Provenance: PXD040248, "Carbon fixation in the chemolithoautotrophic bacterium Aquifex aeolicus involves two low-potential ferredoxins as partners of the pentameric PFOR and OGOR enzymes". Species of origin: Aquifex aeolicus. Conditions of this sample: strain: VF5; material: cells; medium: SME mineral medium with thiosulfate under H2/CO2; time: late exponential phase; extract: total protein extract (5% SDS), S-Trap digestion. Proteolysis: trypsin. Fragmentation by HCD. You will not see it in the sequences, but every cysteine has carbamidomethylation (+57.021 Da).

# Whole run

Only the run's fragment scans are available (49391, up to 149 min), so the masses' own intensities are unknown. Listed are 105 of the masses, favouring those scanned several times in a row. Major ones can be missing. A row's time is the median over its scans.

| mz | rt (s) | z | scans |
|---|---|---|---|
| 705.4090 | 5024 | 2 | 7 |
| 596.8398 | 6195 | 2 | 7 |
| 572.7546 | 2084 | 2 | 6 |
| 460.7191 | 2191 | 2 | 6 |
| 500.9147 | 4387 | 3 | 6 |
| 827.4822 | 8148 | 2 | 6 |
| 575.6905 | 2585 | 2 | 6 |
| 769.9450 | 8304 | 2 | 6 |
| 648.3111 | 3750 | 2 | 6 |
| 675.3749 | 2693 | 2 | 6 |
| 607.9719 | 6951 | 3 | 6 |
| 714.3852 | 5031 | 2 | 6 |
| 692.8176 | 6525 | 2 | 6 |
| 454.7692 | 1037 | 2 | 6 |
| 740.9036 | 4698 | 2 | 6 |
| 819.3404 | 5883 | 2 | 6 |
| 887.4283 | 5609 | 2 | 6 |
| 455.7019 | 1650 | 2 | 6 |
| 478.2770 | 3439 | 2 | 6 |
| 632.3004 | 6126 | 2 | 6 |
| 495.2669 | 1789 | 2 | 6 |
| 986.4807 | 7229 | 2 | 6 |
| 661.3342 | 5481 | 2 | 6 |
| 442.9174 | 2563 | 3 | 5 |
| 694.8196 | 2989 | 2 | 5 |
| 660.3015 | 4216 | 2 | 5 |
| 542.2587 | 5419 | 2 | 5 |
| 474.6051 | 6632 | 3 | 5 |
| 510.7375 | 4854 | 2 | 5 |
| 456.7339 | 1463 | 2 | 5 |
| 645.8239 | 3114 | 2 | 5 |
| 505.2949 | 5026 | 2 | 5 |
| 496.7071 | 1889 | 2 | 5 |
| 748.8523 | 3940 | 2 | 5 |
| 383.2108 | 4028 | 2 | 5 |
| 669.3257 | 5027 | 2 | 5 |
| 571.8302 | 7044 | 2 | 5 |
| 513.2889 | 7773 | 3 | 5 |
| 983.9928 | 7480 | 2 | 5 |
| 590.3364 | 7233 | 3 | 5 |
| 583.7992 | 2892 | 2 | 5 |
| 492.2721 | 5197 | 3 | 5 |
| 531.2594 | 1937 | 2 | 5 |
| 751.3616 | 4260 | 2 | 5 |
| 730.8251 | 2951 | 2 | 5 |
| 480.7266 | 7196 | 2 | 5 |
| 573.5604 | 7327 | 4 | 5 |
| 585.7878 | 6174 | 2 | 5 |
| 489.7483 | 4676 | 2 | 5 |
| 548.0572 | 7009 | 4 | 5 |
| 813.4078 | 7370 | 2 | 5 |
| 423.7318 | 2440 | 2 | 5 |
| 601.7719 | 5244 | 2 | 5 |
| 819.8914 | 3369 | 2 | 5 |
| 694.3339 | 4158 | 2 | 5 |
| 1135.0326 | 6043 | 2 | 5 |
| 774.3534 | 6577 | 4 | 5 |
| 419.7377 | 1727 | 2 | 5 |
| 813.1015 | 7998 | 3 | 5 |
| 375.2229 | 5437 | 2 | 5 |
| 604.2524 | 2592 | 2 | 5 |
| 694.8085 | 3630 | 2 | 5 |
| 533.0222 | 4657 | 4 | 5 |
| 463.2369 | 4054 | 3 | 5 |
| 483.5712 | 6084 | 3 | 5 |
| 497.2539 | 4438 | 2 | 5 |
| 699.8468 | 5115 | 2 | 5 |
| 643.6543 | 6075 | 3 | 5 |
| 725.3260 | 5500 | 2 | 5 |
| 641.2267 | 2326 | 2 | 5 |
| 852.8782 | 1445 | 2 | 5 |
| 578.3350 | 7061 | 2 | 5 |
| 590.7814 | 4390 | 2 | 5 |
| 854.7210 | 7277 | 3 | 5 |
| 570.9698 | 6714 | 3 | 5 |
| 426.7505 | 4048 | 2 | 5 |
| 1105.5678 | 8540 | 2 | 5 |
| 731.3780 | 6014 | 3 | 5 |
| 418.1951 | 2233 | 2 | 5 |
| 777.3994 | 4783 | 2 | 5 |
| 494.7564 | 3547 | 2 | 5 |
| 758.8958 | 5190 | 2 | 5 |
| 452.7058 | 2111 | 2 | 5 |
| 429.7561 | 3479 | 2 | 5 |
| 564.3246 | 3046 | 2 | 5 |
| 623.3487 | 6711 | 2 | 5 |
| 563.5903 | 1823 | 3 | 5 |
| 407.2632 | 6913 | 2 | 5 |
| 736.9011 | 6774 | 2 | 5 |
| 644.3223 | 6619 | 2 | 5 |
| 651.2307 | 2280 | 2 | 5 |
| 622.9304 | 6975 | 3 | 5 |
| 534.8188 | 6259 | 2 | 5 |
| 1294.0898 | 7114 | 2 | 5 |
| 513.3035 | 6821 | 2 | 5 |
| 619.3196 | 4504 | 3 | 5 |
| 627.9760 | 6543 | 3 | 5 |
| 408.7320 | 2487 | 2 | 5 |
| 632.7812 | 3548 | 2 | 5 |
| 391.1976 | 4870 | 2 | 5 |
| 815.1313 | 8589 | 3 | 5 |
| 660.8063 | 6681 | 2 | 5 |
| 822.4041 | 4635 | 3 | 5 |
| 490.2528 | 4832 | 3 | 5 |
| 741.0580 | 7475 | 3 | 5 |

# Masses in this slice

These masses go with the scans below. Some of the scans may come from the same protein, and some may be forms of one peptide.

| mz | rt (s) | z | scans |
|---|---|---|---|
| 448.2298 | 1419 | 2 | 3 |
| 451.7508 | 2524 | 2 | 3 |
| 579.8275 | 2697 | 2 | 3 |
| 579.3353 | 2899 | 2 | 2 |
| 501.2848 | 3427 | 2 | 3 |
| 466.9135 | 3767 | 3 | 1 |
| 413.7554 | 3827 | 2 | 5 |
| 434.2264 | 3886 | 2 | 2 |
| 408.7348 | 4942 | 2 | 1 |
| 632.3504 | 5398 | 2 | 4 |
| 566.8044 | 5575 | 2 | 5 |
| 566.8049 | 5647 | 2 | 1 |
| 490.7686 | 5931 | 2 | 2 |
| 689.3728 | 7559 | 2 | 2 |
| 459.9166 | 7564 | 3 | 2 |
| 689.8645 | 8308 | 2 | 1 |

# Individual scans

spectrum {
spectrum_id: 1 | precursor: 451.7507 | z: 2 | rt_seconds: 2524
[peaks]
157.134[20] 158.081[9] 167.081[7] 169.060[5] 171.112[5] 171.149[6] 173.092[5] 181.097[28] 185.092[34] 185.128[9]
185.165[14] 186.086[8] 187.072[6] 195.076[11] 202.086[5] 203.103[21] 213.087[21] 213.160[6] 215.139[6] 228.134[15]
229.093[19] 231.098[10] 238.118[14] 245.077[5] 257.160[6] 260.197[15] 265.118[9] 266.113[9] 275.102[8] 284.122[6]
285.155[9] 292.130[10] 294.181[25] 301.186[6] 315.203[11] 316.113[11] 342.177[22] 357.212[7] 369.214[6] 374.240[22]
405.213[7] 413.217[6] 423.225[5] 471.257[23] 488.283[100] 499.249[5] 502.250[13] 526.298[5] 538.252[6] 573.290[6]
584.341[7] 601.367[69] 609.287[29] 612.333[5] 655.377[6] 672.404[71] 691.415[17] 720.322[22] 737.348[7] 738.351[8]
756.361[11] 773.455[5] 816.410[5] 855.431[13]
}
Labelled peaks: 260.197 = y2, 374.240 = y3, 488.283 = y4, 601.367 = y5, 301.186 = y5++, 672.404 = y6, 773.455 = y7, 231.098 = b2, 357.212 = y3-NH3, 471.257 = y4-NH3, 584.341 = y5-NH3, 655.377 = y6-NH3, 213.087 = b2-H2O, 284.122 = b3-H2O, 203.103 = a2, 157.134 = internal-AL-CO, 173.092 = internal-TA, 185.128 = internal-AL, 228.134 = internal-LN, 229.093 = internal-NN, 342.177 = internal-LNN, 413.217 = internal-ALNN
Match: ETALNNLK (prob. 0.99)

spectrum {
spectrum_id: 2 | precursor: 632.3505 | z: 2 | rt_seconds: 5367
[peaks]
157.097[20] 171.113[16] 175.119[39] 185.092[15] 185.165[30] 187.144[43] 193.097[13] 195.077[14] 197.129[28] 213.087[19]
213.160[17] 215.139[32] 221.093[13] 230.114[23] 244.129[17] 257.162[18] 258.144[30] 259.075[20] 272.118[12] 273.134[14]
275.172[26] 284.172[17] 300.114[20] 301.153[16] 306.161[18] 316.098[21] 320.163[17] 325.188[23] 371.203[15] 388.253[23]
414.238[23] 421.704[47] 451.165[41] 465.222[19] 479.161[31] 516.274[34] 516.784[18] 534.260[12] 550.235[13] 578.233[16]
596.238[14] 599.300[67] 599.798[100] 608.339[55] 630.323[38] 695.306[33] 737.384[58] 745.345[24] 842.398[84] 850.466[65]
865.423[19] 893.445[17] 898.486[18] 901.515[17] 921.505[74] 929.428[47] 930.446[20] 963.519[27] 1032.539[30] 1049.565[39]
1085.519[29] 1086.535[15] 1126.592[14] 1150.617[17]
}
Labelled peaks: 275.172 = y2, 388.253 = y3, 608.339 = y5, 737.384 = y6, 850.466 = y7, 921.505 = y8, 1049.565 = y9, 1150.617 = y10, 215.139 = b2, 414.238 = b4, 257.162 = y2-H2O, 258.144 = y2-NH3, 1032.539 = y9-NH3, 516.274 = y9-H2O++, 197.129 = b2-H2O, 325.188 = b3-H2O, 187.144 = a2, 301.153 = internal-TQA
Match: LTQALEGYIQK (prob. 0.99)

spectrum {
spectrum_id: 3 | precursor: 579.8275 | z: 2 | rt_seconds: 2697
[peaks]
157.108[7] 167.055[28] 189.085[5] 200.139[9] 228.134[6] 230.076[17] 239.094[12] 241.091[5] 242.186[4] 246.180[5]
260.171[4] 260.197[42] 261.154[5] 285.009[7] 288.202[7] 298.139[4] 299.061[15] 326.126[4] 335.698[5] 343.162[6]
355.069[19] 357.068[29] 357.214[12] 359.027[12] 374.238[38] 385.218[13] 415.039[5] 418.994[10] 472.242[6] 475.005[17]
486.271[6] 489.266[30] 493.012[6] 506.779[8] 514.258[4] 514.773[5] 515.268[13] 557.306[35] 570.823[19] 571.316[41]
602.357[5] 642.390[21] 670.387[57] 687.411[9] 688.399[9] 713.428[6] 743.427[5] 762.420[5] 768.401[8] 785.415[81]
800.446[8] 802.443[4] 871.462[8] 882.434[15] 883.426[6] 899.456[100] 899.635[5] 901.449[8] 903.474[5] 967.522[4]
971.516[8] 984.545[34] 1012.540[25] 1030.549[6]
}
Labelled peaks: 260.197 = y2, 374.238 = y3, 489.266 = y4, 602.357 = y5, 903.474 = y8, 385.218 = b3, 486.271 = b4, 557.306 = b5, 670.387 = b6, 335.698 = b6++, 785.415 = b7, 899.456 = b8, 1012.540 = b9, 506.779 = b9++, 242.186 = y2-H2O, 357.214 = y3-NH3, 472.242 = y4-NH3, 984.545 = y9-H2O, 882.434 = b8-NH3, 642.390 = a6, 871.462 = a8, 570.823 = precursor-H2O++, 571.316 = precursor-NH3++, 200.139 = internal-NL-CO, 228.134 = internal-NL, 230.076 = internal-N[Deamidated]N, 343.162 = internal-LN[Deamidated]N
Match: RVETALN[Deamidated]NLK (prob. 0.98)

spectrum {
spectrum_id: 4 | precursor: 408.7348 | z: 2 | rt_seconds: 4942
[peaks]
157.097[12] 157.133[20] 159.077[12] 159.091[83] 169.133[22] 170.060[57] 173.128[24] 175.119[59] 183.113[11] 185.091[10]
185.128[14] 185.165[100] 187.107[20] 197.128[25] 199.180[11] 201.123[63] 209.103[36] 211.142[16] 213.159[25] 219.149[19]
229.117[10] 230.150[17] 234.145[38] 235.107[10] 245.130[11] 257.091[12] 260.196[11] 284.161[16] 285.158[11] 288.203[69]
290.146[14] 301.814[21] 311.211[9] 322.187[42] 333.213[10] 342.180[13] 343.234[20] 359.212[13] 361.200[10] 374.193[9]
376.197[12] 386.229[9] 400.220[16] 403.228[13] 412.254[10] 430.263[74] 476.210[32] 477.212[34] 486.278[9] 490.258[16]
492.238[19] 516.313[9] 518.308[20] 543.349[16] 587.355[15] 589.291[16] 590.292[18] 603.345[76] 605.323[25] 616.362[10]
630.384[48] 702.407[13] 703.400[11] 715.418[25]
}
Labelled peaks: no assignments
Match: unidentified

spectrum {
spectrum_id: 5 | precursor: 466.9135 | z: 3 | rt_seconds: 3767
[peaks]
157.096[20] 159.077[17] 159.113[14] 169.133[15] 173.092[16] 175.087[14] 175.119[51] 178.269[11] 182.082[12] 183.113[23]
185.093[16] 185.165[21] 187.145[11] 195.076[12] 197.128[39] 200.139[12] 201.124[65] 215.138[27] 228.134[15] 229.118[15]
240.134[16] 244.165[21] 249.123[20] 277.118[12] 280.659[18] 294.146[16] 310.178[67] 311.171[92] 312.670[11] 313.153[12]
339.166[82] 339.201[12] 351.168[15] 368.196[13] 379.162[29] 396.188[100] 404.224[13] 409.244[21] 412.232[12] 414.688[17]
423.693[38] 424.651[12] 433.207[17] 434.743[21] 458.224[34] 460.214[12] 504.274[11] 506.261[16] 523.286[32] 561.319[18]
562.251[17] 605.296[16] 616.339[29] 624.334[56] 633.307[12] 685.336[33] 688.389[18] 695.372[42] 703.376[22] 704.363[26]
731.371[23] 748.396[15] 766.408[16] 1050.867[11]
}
Labelled peaks: 310.178 = y2, 409.244 = y3, 523.286 = y4, 624.334 = y5, 312.670 = y5++, 695.372 = y6, 766.408 = y7, 704.363 = b6, 506.261 = y4-NH3, 748.396 = y7-H2O, 339.201 = b3-H2O
Match: VKEFEAATNVYK (prob. 0.99)

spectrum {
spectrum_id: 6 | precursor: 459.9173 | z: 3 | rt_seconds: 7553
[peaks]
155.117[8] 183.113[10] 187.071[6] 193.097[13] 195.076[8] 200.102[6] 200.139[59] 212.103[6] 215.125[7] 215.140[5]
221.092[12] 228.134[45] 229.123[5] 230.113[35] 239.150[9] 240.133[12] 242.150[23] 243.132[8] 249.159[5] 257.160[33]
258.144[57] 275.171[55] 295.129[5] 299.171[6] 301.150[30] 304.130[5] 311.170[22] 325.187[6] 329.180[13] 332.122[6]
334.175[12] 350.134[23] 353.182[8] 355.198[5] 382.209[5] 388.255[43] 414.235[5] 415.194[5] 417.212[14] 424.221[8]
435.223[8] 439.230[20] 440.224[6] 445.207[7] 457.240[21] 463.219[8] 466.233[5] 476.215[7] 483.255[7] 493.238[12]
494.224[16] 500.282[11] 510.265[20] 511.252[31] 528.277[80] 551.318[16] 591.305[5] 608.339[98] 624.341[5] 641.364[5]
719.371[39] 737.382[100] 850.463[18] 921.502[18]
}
Relative to scan 2, the neutral mass is about 114.04 Da heavier. Recurring here: scan 2's y2, y3, y5, y6, y7 and y8. Moved by the same mass: scan 2's b2 to 329.180 (b3 here), b4 to 528.277 (b5 here).
Labelled peaks: 275.171 = y2, 388.255 = y3, 551.318 = y4, 608.339 = y5, 737.382 = y6, 850.463 = y7, 921.502 = y8, 228.134 = b2, 329.180 = b3, 457.240 = b4, 528.277 = b5, 641.364 = b6, 257.160 = y2-H2O, 258.144 = y2-NH3, 719.371 = y6-H2O, 311.170 = b3-H2O, 439.230 = b4-H2O, 510.265 = b5-H2O, 511.252 = b5-NH3, 200.139 = a2, 500.282 = a5, 187.071 = internal-EG, 193.097 = internal-GY-CO, 200.102 = internal-QA, 212.103 = internal-TQ-H2O, 215.140 = internal-LT, 221.092 = internal-GY, 230.113 = internal-TQ, 242.150 = internal-IQ, 243.132 = internal-LE, 301.150 = internal-TQA, 332.122 = internal-EGY-H2O, 334.175 = internal-GYI, 350.134 = internal-EGY, 414.235 = internal-LTQA, 463.219 = internal-LEGY
Match: NLTQALEGYIQK (prob. 0.99)

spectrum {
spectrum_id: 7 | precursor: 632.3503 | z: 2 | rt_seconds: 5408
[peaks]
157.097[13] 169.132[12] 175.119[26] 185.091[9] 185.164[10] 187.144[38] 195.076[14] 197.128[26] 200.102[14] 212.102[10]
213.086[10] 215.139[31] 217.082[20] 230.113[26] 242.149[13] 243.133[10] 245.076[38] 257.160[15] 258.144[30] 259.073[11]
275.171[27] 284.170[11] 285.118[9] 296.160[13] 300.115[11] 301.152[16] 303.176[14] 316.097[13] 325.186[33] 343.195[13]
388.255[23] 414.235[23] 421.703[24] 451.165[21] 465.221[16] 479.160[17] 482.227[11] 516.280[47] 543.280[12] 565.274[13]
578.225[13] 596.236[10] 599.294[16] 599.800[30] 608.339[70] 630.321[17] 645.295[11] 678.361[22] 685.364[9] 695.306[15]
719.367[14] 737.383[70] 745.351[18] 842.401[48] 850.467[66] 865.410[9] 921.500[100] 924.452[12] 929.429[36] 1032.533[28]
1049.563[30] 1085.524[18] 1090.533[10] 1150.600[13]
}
The same precursor as scan 2. Recurring here: that scan's y2, y3, y5, y6, y7, y8, y9 and y10.
Labelled peaks: 275.171 = y2, 388.255 = y3, 608.339 = y5, 737.383 = y6, 850.467 = y7, 921.500 = y8, 1049.563 = y9, 1150.600 = y10, 215.139 = b2, 343.195 = b3, 414.235 = b4, 257.160 = y2-H2O, 258.144 = y2-NH3, 296.160 = y5-NH3++, 719.367 = y6-H2O, 1032.533 = y9-NH3, 516.280 = y9-H2O++, 197.128 = b2-H2O, 325.186 = b3-H2O, 187.144 = a2, 200.102 = internal-QA, 212.102 = internal-TQ-H2O, 230.113 = internal-TQ, 242.149 = internal-IQ, 243.133 = internal-LE, 301.152 = internal-TQA
Match: LTQALEGYIQK (prob. 0.99)

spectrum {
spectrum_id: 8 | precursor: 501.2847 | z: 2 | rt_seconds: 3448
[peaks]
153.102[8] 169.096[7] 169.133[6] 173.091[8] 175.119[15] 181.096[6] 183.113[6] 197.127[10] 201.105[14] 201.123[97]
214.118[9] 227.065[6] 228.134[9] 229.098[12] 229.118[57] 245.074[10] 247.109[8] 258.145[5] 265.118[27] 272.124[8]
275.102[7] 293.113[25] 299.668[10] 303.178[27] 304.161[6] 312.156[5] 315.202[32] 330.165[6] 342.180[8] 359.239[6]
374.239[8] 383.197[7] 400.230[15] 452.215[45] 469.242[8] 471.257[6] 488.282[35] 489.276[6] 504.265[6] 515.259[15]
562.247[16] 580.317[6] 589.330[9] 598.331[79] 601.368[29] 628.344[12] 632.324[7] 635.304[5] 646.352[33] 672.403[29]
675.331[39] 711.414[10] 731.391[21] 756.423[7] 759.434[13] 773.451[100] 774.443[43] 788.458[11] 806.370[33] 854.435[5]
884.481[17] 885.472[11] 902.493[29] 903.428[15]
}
Compared with scan 1, this peptide measures about 99.07 Da heavier. Shared peaks include that scan's y3, y4, y5, y6 and y7. Shifted by that mass: that scan's b2 to 330.165 (b3 here).
Labelled peaks: 374.239 = y3, 488.282 = y4, 601.368 = y5, 672.403 = y6, 773.451 = y7, 902.493 = y8, 229.118 = b2, 330.165 = b3, 471.257 = y4-NH3, 756.423 = y7-NH3, 884.481 = y8-H2O, 885.472 = y8-NH3, 312.156 = b3-H2O, 201.123 = a2, 342.180 = internal-LNN
Match: VETALNNLK (prob. 0.99)
Likely interfering peptide: VPMIEEER (2+), giving 175.119 = y1, 197.127 = b2, 304.161 = y2, 562.247 = y4, 675.331 = y5, 806.370 = y6, 903.428 = y7

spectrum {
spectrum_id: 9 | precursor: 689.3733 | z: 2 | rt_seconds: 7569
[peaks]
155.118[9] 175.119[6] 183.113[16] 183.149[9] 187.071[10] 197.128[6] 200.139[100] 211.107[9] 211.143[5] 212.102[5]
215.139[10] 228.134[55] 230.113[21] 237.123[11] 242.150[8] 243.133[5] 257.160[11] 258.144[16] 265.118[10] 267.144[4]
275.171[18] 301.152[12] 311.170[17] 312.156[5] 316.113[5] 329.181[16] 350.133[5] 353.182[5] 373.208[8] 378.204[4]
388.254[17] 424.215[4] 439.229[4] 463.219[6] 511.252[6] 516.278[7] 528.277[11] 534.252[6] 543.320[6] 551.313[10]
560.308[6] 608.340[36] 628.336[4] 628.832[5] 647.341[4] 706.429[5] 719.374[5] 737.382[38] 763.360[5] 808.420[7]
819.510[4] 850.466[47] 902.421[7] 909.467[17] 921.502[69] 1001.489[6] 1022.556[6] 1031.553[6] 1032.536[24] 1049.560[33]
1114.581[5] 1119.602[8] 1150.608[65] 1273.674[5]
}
The same neutral mass as scan 6, at another charge and at about the same time. Recurring here: that scan's b5, y2, y3, y4, y5, y6, y7 and y8.
Labelled peaks: 275.171 = y2, 388.254 = y3, 551.313 = y4, 608.340 = y5, 737.382 = y6, 850.466 = y7, 921.502 = y8, 1049.560 = y9, 1150.608 = y10, 228.134 = b2, 329.181 = b3, 528.277 = b5, 257.160 = y2-H2O, 258.144 = y2-NH3, 719.374 = y6-H2O, 1031.553 = y9-H2O, 1032.536 = y9-NH3, 516.278 = y9-H2O++, 211.107 = b2-NH3, 311.170 = b3-H2O, 312.156 = b3-NH3, 439.229 = b4-H2O, 511.252 = b5-NH3, 200.139 = a2, 187.071 = internal-EG, 197.128 = internal-LT-H2O, 212.102 = internal-TQ-H2O, 215.139 = internal-LT, 230.113 = internal-TQ, 242.150 = internal-IQ, 243.133 = internal-LE, 301.152 = internal-TQA, 350.133 = internal-EGY, 463.219 = internal-LEGY
Match: NLTQALEGYIQK (prob. 0.99)

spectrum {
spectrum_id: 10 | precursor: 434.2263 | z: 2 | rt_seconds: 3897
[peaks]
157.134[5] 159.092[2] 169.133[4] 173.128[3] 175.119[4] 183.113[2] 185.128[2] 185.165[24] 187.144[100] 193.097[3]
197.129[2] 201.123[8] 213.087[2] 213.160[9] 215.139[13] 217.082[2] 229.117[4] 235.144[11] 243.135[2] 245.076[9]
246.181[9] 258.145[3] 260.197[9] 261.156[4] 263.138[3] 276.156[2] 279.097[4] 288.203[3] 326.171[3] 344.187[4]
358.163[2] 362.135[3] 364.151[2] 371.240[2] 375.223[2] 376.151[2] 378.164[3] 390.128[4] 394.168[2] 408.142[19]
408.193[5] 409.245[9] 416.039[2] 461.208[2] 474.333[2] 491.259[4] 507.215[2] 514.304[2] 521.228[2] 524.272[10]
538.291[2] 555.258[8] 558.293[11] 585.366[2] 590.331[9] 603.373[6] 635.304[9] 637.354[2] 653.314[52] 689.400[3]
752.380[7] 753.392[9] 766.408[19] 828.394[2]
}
Labelled peaks: 246.181 = y2, 409.245 = y3, 524.272 = y4, 653.314 = y5, 215.139 = b2, 635.304 = y5-H2O, 197.129 = b2-H2O, 326.171 = b3-H2O, 187.144 = a2, 217.082 = internal-ED-CO, 235.144 = internal-YV-CO, 243.135 = internal-LE, 245.076 = internal-ED, 263.138 = internal-YV, 279.097 = internal-DY, 358.163 = internal-LED, 378.164 = internal-DYV, 390.128 = internal-EDY-H2O, 408.142 = internal-EDY, 521.228 = internal-LEDY
Match: TLEDYVK (prob. 0.99)

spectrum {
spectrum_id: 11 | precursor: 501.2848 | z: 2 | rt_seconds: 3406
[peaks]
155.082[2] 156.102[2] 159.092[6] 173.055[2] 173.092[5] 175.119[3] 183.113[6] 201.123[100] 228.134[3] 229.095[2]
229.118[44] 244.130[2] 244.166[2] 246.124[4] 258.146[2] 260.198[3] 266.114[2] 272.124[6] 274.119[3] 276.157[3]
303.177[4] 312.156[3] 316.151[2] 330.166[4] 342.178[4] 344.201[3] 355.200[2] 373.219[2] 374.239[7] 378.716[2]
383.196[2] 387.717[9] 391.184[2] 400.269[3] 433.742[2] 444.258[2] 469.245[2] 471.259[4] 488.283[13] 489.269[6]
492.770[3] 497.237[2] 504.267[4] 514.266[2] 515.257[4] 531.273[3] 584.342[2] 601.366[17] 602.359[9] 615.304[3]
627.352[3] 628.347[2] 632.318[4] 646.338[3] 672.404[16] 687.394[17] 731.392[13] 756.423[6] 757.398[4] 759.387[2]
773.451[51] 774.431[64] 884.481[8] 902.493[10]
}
Same precursor as scan 8. Shared peaks include scan 8's b2, b3, y3, y4, y5, y6, y7 and y8.
Labelled peaks: 260.198 = y2, 374.239 = y3, 488.283 = y4, 601.366 = y5, 672.404 = y6, 773.451 = y7, 902.493 = y8, 229.118 = b2, 330.166 = b3, 471.259 = y4-NH3, 584.342 = y5-NH3, 756.423 = y7-NH3, 378.716 = y7-NH3++, 884.481 = y8-H2O, 312.156 = b3-H2O, 383.196 = b4-H2O, 201.123 = a2, 492.770 = precursor-NH3++, 155.082 = internal-TA-H2O, 173.092 = internal-TA, 228.134 = internal-LN, 342.178 = internal-LNN
Match: VETALNNLK (prob. 0.99)

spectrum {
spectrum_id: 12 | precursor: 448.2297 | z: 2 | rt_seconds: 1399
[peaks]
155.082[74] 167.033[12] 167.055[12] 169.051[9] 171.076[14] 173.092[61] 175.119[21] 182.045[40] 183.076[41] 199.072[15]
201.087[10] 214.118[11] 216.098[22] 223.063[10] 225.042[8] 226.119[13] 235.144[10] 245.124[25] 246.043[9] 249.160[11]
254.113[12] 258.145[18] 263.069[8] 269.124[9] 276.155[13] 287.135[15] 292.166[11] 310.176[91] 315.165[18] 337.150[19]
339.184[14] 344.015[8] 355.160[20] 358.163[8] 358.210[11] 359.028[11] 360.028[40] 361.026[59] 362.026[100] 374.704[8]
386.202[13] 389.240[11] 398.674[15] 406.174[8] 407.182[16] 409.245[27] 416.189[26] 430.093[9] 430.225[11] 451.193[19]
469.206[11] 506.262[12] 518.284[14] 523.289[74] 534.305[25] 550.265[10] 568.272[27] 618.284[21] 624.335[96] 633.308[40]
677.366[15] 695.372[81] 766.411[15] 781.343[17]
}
Compared with scan 5, the neutral mass is about 503.27 Da lighter. The peaks in common include scan 5's y2, y3, y4, y5, y6 and y7. Shifted by that mass: that scan's b6 to 201.087 (b2 here).
Labelled peaks: 310.176 = y2, 409.245 = y3, 523.289 = y4, 624.335 = y5, 695.372 = y6, 766.411 = y7, 201.087 = b2, 292.166 = y2-H2O, 506.262 = y4-NH3, 677.366 = y6-H2O, 339.184 = y6-H2O++, 374.704 = y7-H2O++, 183.076 = b2-H2O, 254.113 = b3-H2O, 355.160 = b4-H2O, 469.206 = b5-H2O, 568.272 = b6-H2O, 173.092 = a2, 214.118 = internal-NV, 216.098 = internal-TN, 269.124 = internal-ATN-H2O, 287.135 = internal-ATN, 315.165 = internal-TNV, 386.202 = internal-ATNV
Match: EAATNVYK (prob. 0.99)

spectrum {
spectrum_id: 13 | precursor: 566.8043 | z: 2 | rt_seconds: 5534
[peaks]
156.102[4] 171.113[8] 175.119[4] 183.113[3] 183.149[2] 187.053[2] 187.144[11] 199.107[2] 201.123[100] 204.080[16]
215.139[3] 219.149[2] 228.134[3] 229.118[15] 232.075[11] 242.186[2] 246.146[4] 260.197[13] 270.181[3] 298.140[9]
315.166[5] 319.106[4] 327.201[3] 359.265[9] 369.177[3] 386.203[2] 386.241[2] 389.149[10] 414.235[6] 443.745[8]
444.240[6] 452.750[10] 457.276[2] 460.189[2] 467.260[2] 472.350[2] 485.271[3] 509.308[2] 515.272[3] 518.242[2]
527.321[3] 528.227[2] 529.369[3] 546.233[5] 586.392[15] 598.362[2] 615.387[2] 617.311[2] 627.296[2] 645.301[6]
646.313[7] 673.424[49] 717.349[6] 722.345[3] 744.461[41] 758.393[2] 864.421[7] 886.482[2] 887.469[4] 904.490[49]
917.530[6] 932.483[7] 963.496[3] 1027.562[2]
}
Labelled peaks: 260.197 = y2, 359.265 = y3, 472.350 = y4, 529.369 = y5, 586.392 = y6, 673.424 = y7, 744.461 = y8, 904.490 = y9, 452.750 = y9++, 229.118 = b2, 389.149 = b3, 460.189 = b4, 242.186 = y2-H2O, 886.482 = y9-H2O, 887.469 = y9-NH3, 443.745 = y9-H2O++, 444.240 = y9-NH3++, 201.123 = a2, 171.113 = internal-GL, 204.080 = internal-CA-CO, 228.134 = internal-GGL, 232.075 = internal-CA, 270.181 = internal-GLV, 315.166 = internal-SGGL, 319.106 = internal-CAS, 327.201 = internal-GGLV
Match: DICASGGLVLK (prob. 0.99)

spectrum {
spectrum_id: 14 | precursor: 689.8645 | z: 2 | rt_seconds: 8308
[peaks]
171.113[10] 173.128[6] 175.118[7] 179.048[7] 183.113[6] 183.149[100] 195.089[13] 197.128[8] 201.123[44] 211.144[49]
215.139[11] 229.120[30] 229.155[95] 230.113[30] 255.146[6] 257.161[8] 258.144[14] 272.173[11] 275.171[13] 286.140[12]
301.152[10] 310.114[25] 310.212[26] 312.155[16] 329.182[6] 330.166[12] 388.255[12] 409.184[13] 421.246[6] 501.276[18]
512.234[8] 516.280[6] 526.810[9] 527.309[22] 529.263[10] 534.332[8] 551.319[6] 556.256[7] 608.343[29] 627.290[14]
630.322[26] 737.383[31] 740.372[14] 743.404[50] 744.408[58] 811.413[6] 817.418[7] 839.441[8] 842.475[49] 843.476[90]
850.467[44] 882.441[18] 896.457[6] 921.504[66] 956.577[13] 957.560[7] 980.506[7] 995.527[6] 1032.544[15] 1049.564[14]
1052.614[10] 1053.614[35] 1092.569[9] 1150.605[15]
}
Relative to scan 9, the neutral mass is about 0.98 Da heavier. Shared peaks include that scan's y3, y4, y5, y6, y7, y8, y9 and y10. Shifted by that mass: that scan's b2 to 229.120, b3 to 330.166, b5 to 529.263.
Labelled peaks: 275.171 = y2, 388.255 = y3, 551.319 = y4, 608.343 = y5, 737.383 = y6, 850.467 = y7, 921.504 = y8, 1049.564 = y9, 1150.605 = y10, 229.120 = b2, 330.166 = b3, 529.263 = b5, 257.161 = y2-H2O, 258.144 = y2-NH3, 1032.544 = y9-NH3, 516.280 = y9-H2O++, 312.155 = b3-H2O, 512.234 = b5-NH3, 201.123 = a2, 301.152 = internal-TQA
Match: N[Deamidated]LTQALEGYIQK (prob. 0.95)

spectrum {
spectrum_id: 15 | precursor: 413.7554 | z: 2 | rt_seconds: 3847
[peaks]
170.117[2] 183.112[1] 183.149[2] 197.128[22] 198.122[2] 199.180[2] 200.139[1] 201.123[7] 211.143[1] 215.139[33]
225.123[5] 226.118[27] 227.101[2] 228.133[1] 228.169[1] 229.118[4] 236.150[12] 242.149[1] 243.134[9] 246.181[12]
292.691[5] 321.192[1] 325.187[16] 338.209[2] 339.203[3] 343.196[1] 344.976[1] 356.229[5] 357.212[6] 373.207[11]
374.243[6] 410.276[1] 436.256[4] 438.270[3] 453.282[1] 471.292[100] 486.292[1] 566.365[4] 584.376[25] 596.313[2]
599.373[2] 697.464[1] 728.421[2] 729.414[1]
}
Labelled peaks: 246.181 = y2, 374.243 = y3, 471.292 = y4, 236.150 = y4++, 584.376 = y5, 292.691 = y5++, 697.464 = y6, 243.134 = b2, 228.169 = y2-H2O, 356.229 = y3-H2O, 357.212 = y3-NH3, 453.282 = y4-H2O, 225.123 = b2-H2O, 338.209 = b3-H2O, 215.139 = a2, 183.149 = internal-LP-CO, 198.122 = internal-PQ-CO, 200.139 = internal-QV-CO, 211.143 = internal-LP, 226.118 = internal-PQ, 228.133 = internal-QV, 325.187 = internal-PQV, 339.203 = internal-LPQ, 438.270 = internal-LPQV
Match: EILPQVK (prob. 0.99)

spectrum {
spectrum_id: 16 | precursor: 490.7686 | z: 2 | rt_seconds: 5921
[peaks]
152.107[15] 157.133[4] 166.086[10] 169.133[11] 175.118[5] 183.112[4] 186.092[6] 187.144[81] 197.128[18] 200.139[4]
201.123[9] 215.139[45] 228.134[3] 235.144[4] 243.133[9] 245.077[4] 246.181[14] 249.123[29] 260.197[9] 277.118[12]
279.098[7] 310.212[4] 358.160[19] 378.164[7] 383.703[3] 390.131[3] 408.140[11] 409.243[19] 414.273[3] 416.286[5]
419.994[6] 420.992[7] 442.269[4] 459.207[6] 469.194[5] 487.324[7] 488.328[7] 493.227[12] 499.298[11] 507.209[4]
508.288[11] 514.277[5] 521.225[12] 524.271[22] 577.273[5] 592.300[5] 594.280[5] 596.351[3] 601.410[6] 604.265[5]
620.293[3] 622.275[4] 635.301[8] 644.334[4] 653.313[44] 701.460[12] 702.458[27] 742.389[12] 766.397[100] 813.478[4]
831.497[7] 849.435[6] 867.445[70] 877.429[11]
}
Relative to scan 10, this peptide measures about 113.08 Da heavier. Recurring here: scan 10's y2, y3, y4 and y5.
Labelled peaks: 246.181 = y2, 409.243 = y3, 524.271 = y4, 653.313 = y5, 766.397 = y6, 383.703 = y6++, 867.445 = y7, 215.139 = b2, 635.301 = y5-H2O, 849.435 = y7-H2O, 197.128 = b2-H2O, 310.212 = b3-H2O, 187.144 = a2, 243.133 = internal-LE, 245.077 = internal-ED, 279.098 = internal-DY, 358.160 = internal-LED, 390.131 = internal-EDY-H2O, 408.140 = internal-EDY, 459.207 = internal-TLED, 507.209 = internal-EDYV, 521.225 = internal-LEDY
Match: LTLEDYVK (prob. 0.99)
Likely interfering peptide: FETLAGVIK (2+), giving 260.197 = y2, 277.118 = b2, 378.164 = b3, 416.286 = y4, 487.324 = y5, 701.460 = y7

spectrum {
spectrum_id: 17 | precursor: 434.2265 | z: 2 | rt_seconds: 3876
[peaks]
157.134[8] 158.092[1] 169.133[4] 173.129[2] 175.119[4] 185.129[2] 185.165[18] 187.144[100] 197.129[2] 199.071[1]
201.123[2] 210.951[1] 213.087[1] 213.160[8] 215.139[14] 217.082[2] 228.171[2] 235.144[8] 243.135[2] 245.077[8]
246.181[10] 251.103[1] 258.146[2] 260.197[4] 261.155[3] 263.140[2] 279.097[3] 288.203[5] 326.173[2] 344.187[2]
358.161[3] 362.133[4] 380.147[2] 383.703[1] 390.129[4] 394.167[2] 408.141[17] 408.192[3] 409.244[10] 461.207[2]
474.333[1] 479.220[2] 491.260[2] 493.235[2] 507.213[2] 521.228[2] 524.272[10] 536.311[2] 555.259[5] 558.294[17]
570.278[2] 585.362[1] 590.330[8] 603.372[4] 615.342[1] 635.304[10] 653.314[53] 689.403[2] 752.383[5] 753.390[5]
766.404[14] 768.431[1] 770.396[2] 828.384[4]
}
The same precursor as scan 10 and at about the same time. The peaks in common include that scan's b2, y2, y3, y4 and y5.
Labelled peaks: 246.181 = y2, 409.244 = y3, 524.272 = y4, 653.314 = y5, 766.404 = y6, 383.703 = y6++, 215.139 = b2, 228.171 = y2-H2O, 635.304 = y5-H2O, 197.129 = b2-H2O, 326.173 = b3-H2O, 187.144 = a2, 217.082 = internal-ED-CO, 235.144 = internal-YV-CO, 243.135 = internal-LE, 245.077 = internal-ED, 251.103 = internal-DY-CO, 263.140 = internal-YV, 279.097 = internal-DY, 358.161 = internal-LED, 390.129 = internal-EDY-H2O, 408.141 = internal-EDY, 521.228 = internal-LEDY
Match: TLEDYVK (prob. 0.99)

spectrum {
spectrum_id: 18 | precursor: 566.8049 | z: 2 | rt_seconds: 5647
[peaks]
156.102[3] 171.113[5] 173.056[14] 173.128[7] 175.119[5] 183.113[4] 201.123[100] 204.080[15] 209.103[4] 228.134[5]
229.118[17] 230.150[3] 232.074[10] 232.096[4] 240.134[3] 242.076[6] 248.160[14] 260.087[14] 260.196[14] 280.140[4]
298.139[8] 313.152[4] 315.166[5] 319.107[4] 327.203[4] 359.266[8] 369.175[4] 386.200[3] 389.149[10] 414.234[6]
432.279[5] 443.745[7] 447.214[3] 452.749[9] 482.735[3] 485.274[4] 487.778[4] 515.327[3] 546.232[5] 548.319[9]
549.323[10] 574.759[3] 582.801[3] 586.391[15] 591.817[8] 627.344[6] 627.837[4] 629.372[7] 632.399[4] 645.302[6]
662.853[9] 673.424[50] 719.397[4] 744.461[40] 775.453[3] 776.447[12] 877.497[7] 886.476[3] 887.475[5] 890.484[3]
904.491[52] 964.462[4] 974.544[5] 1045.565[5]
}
Same precursor as scan 13, but 2 min later. Shared peaks include scan 13's b3, y2, y3, y6, y7, y8, y9 and y9++.
Labelled peaks: 260.196 = y2, 359.266 = y3, 586.391 = y6, 673.424 = y7, 744.461 = y8, 904.491 = y9, 452.749 = y9++, 229.118 = b2, 389.149 = b3, 886.476 = y9-H2O, 443.745 = y9-H2O++, 201.123 = a2, 171.113 = internal-GL, 204.080 = internal-CA-CO, 228.134 = internal-GGL, 232.074 = internal-CA, 315.166 = internal-SGGL, 319.107 = internal-CAS, 327.203 = internal-GGLV
Match: DICASGGLVLK (prob. 0.99)

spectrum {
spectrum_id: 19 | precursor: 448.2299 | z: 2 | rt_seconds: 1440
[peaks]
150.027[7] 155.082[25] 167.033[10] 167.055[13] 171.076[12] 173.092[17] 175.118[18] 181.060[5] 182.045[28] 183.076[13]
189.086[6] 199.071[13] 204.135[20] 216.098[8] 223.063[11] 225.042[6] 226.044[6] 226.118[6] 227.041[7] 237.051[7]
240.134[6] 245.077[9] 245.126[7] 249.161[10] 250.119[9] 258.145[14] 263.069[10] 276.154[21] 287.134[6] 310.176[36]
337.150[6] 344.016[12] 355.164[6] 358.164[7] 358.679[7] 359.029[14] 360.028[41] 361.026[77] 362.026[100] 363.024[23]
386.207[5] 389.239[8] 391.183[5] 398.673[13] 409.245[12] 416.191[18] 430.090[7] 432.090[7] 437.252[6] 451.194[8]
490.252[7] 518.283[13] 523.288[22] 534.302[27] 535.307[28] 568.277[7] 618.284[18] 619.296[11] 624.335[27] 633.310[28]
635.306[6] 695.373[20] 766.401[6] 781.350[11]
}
Same precursor as scan 12. Shared peaks include scan 12's y2, y3, y4, y5 and y6.
Labelled peaks: 310.176 = y2, 409.245 = y3, 523.288 = y4, 624.335 = y5, 695.373 = y6, 183.076 = b2-H2O, 355.164 = b4-H2O, 568.277 = b6-H2O, 173.092 = a2
Match: EAATNVYK (prob. 0.99)

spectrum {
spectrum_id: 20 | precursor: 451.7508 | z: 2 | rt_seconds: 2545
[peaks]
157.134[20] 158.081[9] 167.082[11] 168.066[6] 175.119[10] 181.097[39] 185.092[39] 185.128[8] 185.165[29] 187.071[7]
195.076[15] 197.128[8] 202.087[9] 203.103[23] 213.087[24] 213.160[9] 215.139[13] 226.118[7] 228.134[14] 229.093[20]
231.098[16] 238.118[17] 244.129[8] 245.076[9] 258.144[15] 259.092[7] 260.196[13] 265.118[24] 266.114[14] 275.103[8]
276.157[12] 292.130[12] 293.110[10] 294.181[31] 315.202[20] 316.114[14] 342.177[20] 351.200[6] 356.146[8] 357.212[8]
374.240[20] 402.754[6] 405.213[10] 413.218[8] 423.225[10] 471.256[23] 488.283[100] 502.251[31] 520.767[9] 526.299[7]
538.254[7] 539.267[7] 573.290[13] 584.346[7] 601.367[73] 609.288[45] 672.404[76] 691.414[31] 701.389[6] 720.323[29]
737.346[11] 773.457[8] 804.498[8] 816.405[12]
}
Same precursor as scan 1 and at about the same time. Recurring here: scan 1's b2, y2, y3, y4, y5, y6 and y7.
Labelled peaks: 260.196 = y2, 374.240 = y3, 488.283 = y4, 601.367 = y5, 672.404 = y6, 773.457 = y7, 231.098 = b2, 357.212 = y3-NH3, 471.256 = y4-NH3, 584.346 = y5-NH3, 213.087 = b2-H2O, 203.103 = a2, 342.177 = internal-LNN, 413.218 = internal-ALNN
Match: ETALNNLK (prob. 0.99)

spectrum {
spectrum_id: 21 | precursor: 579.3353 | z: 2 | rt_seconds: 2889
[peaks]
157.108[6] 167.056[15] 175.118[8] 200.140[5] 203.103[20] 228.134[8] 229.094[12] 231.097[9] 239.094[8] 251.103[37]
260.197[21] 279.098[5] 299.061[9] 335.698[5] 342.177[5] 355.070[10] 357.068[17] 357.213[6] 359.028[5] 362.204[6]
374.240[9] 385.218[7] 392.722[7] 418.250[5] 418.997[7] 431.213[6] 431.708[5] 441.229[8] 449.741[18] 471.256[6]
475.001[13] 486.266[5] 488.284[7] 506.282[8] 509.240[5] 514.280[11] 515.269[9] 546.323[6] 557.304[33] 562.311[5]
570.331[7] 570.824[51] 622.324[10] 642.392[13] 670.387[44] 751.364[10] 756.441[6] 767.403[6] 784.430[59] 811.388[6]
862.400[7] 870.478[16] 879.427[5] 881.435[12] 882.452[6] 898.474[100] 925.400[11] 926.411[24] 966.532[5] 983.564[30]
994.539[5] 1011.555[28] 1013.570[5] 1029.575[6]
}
Against scan 3, the neutral mass is about 0.98 Da lighter. Shared peaks include scan 3's b3, b4, b5, b6, b6++, y2 and y3. Moved by the same mass, divided by the ion's charge: that scan's b7 to 784.430, b8 to 898.474, b9 to 1011.555, b9++ to 506.282, y4 to 488.284.
Labelled peaks: 260.197 = y2, 374.240 = y3, 488.284 = y4, 385.218 = b3, 486.266 = b4, 557.304 = b5, 670.387 = b6, 335.698 = b6++, 784.430 = b7, 392.722 = b7++, 898.474 = b8, 449.741 = b8++, 1011.555 = b9, 506.282 = b9++, 357.213 = y3-NH3, 471.256 = y4-NH3, 983.564 = y9-H2O, 767.403 = b7-NH3, 441.229 = b8-NH3++, 994.539 = b9-NH3, 642.392 = a6, 756.441 = a7, 870.478 = a8, 570.331 = precursor-H2O++, 570.824 = precursor-NH3++, 200.140 = internal-LN-CO, 203.103 = internal-ET-CO, 228.134 = internal-LN, 229.094 = internal-NN, 231.097 = internal-ET, 342.177 = internal-LNN
Match: RVETALNNLK (prob. 0.99)

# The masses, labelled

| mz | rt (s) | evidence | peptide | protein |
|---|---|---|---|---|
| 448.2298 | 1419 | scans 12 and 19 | EAATNVYK | aq_2088 |
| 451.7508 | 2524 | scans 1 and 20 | ETALNNLK | aq_2088 |
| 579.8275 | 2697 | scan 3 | RVETALN[Deamidated]NLK | aq_2088 |
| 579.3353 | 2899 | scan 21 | RVETALNNLK | aq_2088 |
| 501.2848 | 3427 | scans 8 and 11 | VETALNNLK | aq_2088 |
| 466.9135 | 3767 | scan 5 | VKEFEAATNVYK | aq_2088 |
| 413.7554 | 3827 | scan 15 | EILPQVK | aq_2088 |
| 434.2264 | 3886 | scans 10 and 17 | TLEDYVK | aq_2088 |
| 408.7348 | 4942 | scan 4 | unknown | - |
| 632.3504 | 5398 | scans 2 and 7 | LTQALEGYIQK | aq_2088 |
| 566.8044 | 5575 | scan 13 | DICASGGLVLK | aq_2088 |
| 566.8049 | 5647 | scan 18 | DICASGGLVLK | aq_2088 |
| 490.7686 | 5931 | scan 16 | LTLEDYVK | aq_2088 |
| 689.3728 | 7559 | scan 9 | NLTQALEGYIQK | aq_2088 |
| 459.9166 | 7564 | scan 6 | NLTQALEGYIQK | aq_2088 |
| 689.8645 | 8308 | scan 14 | N[Deamidated]LTQALEGYIQK | aq_2088 |

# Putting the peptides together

- Scans 1, 2, 3, 5, 6, 7, 8, 9, 10, 11, 12, 13, 14, 15, 16, 17, 18, 19, 20 and 21: 11 peptides of Uncharacterized protein aq_2088 (aq_2088, O67861). These scans cover residues 28-39, 46-56, 70-76, 107-118, 128-137 and 144-151 of its 168 residues.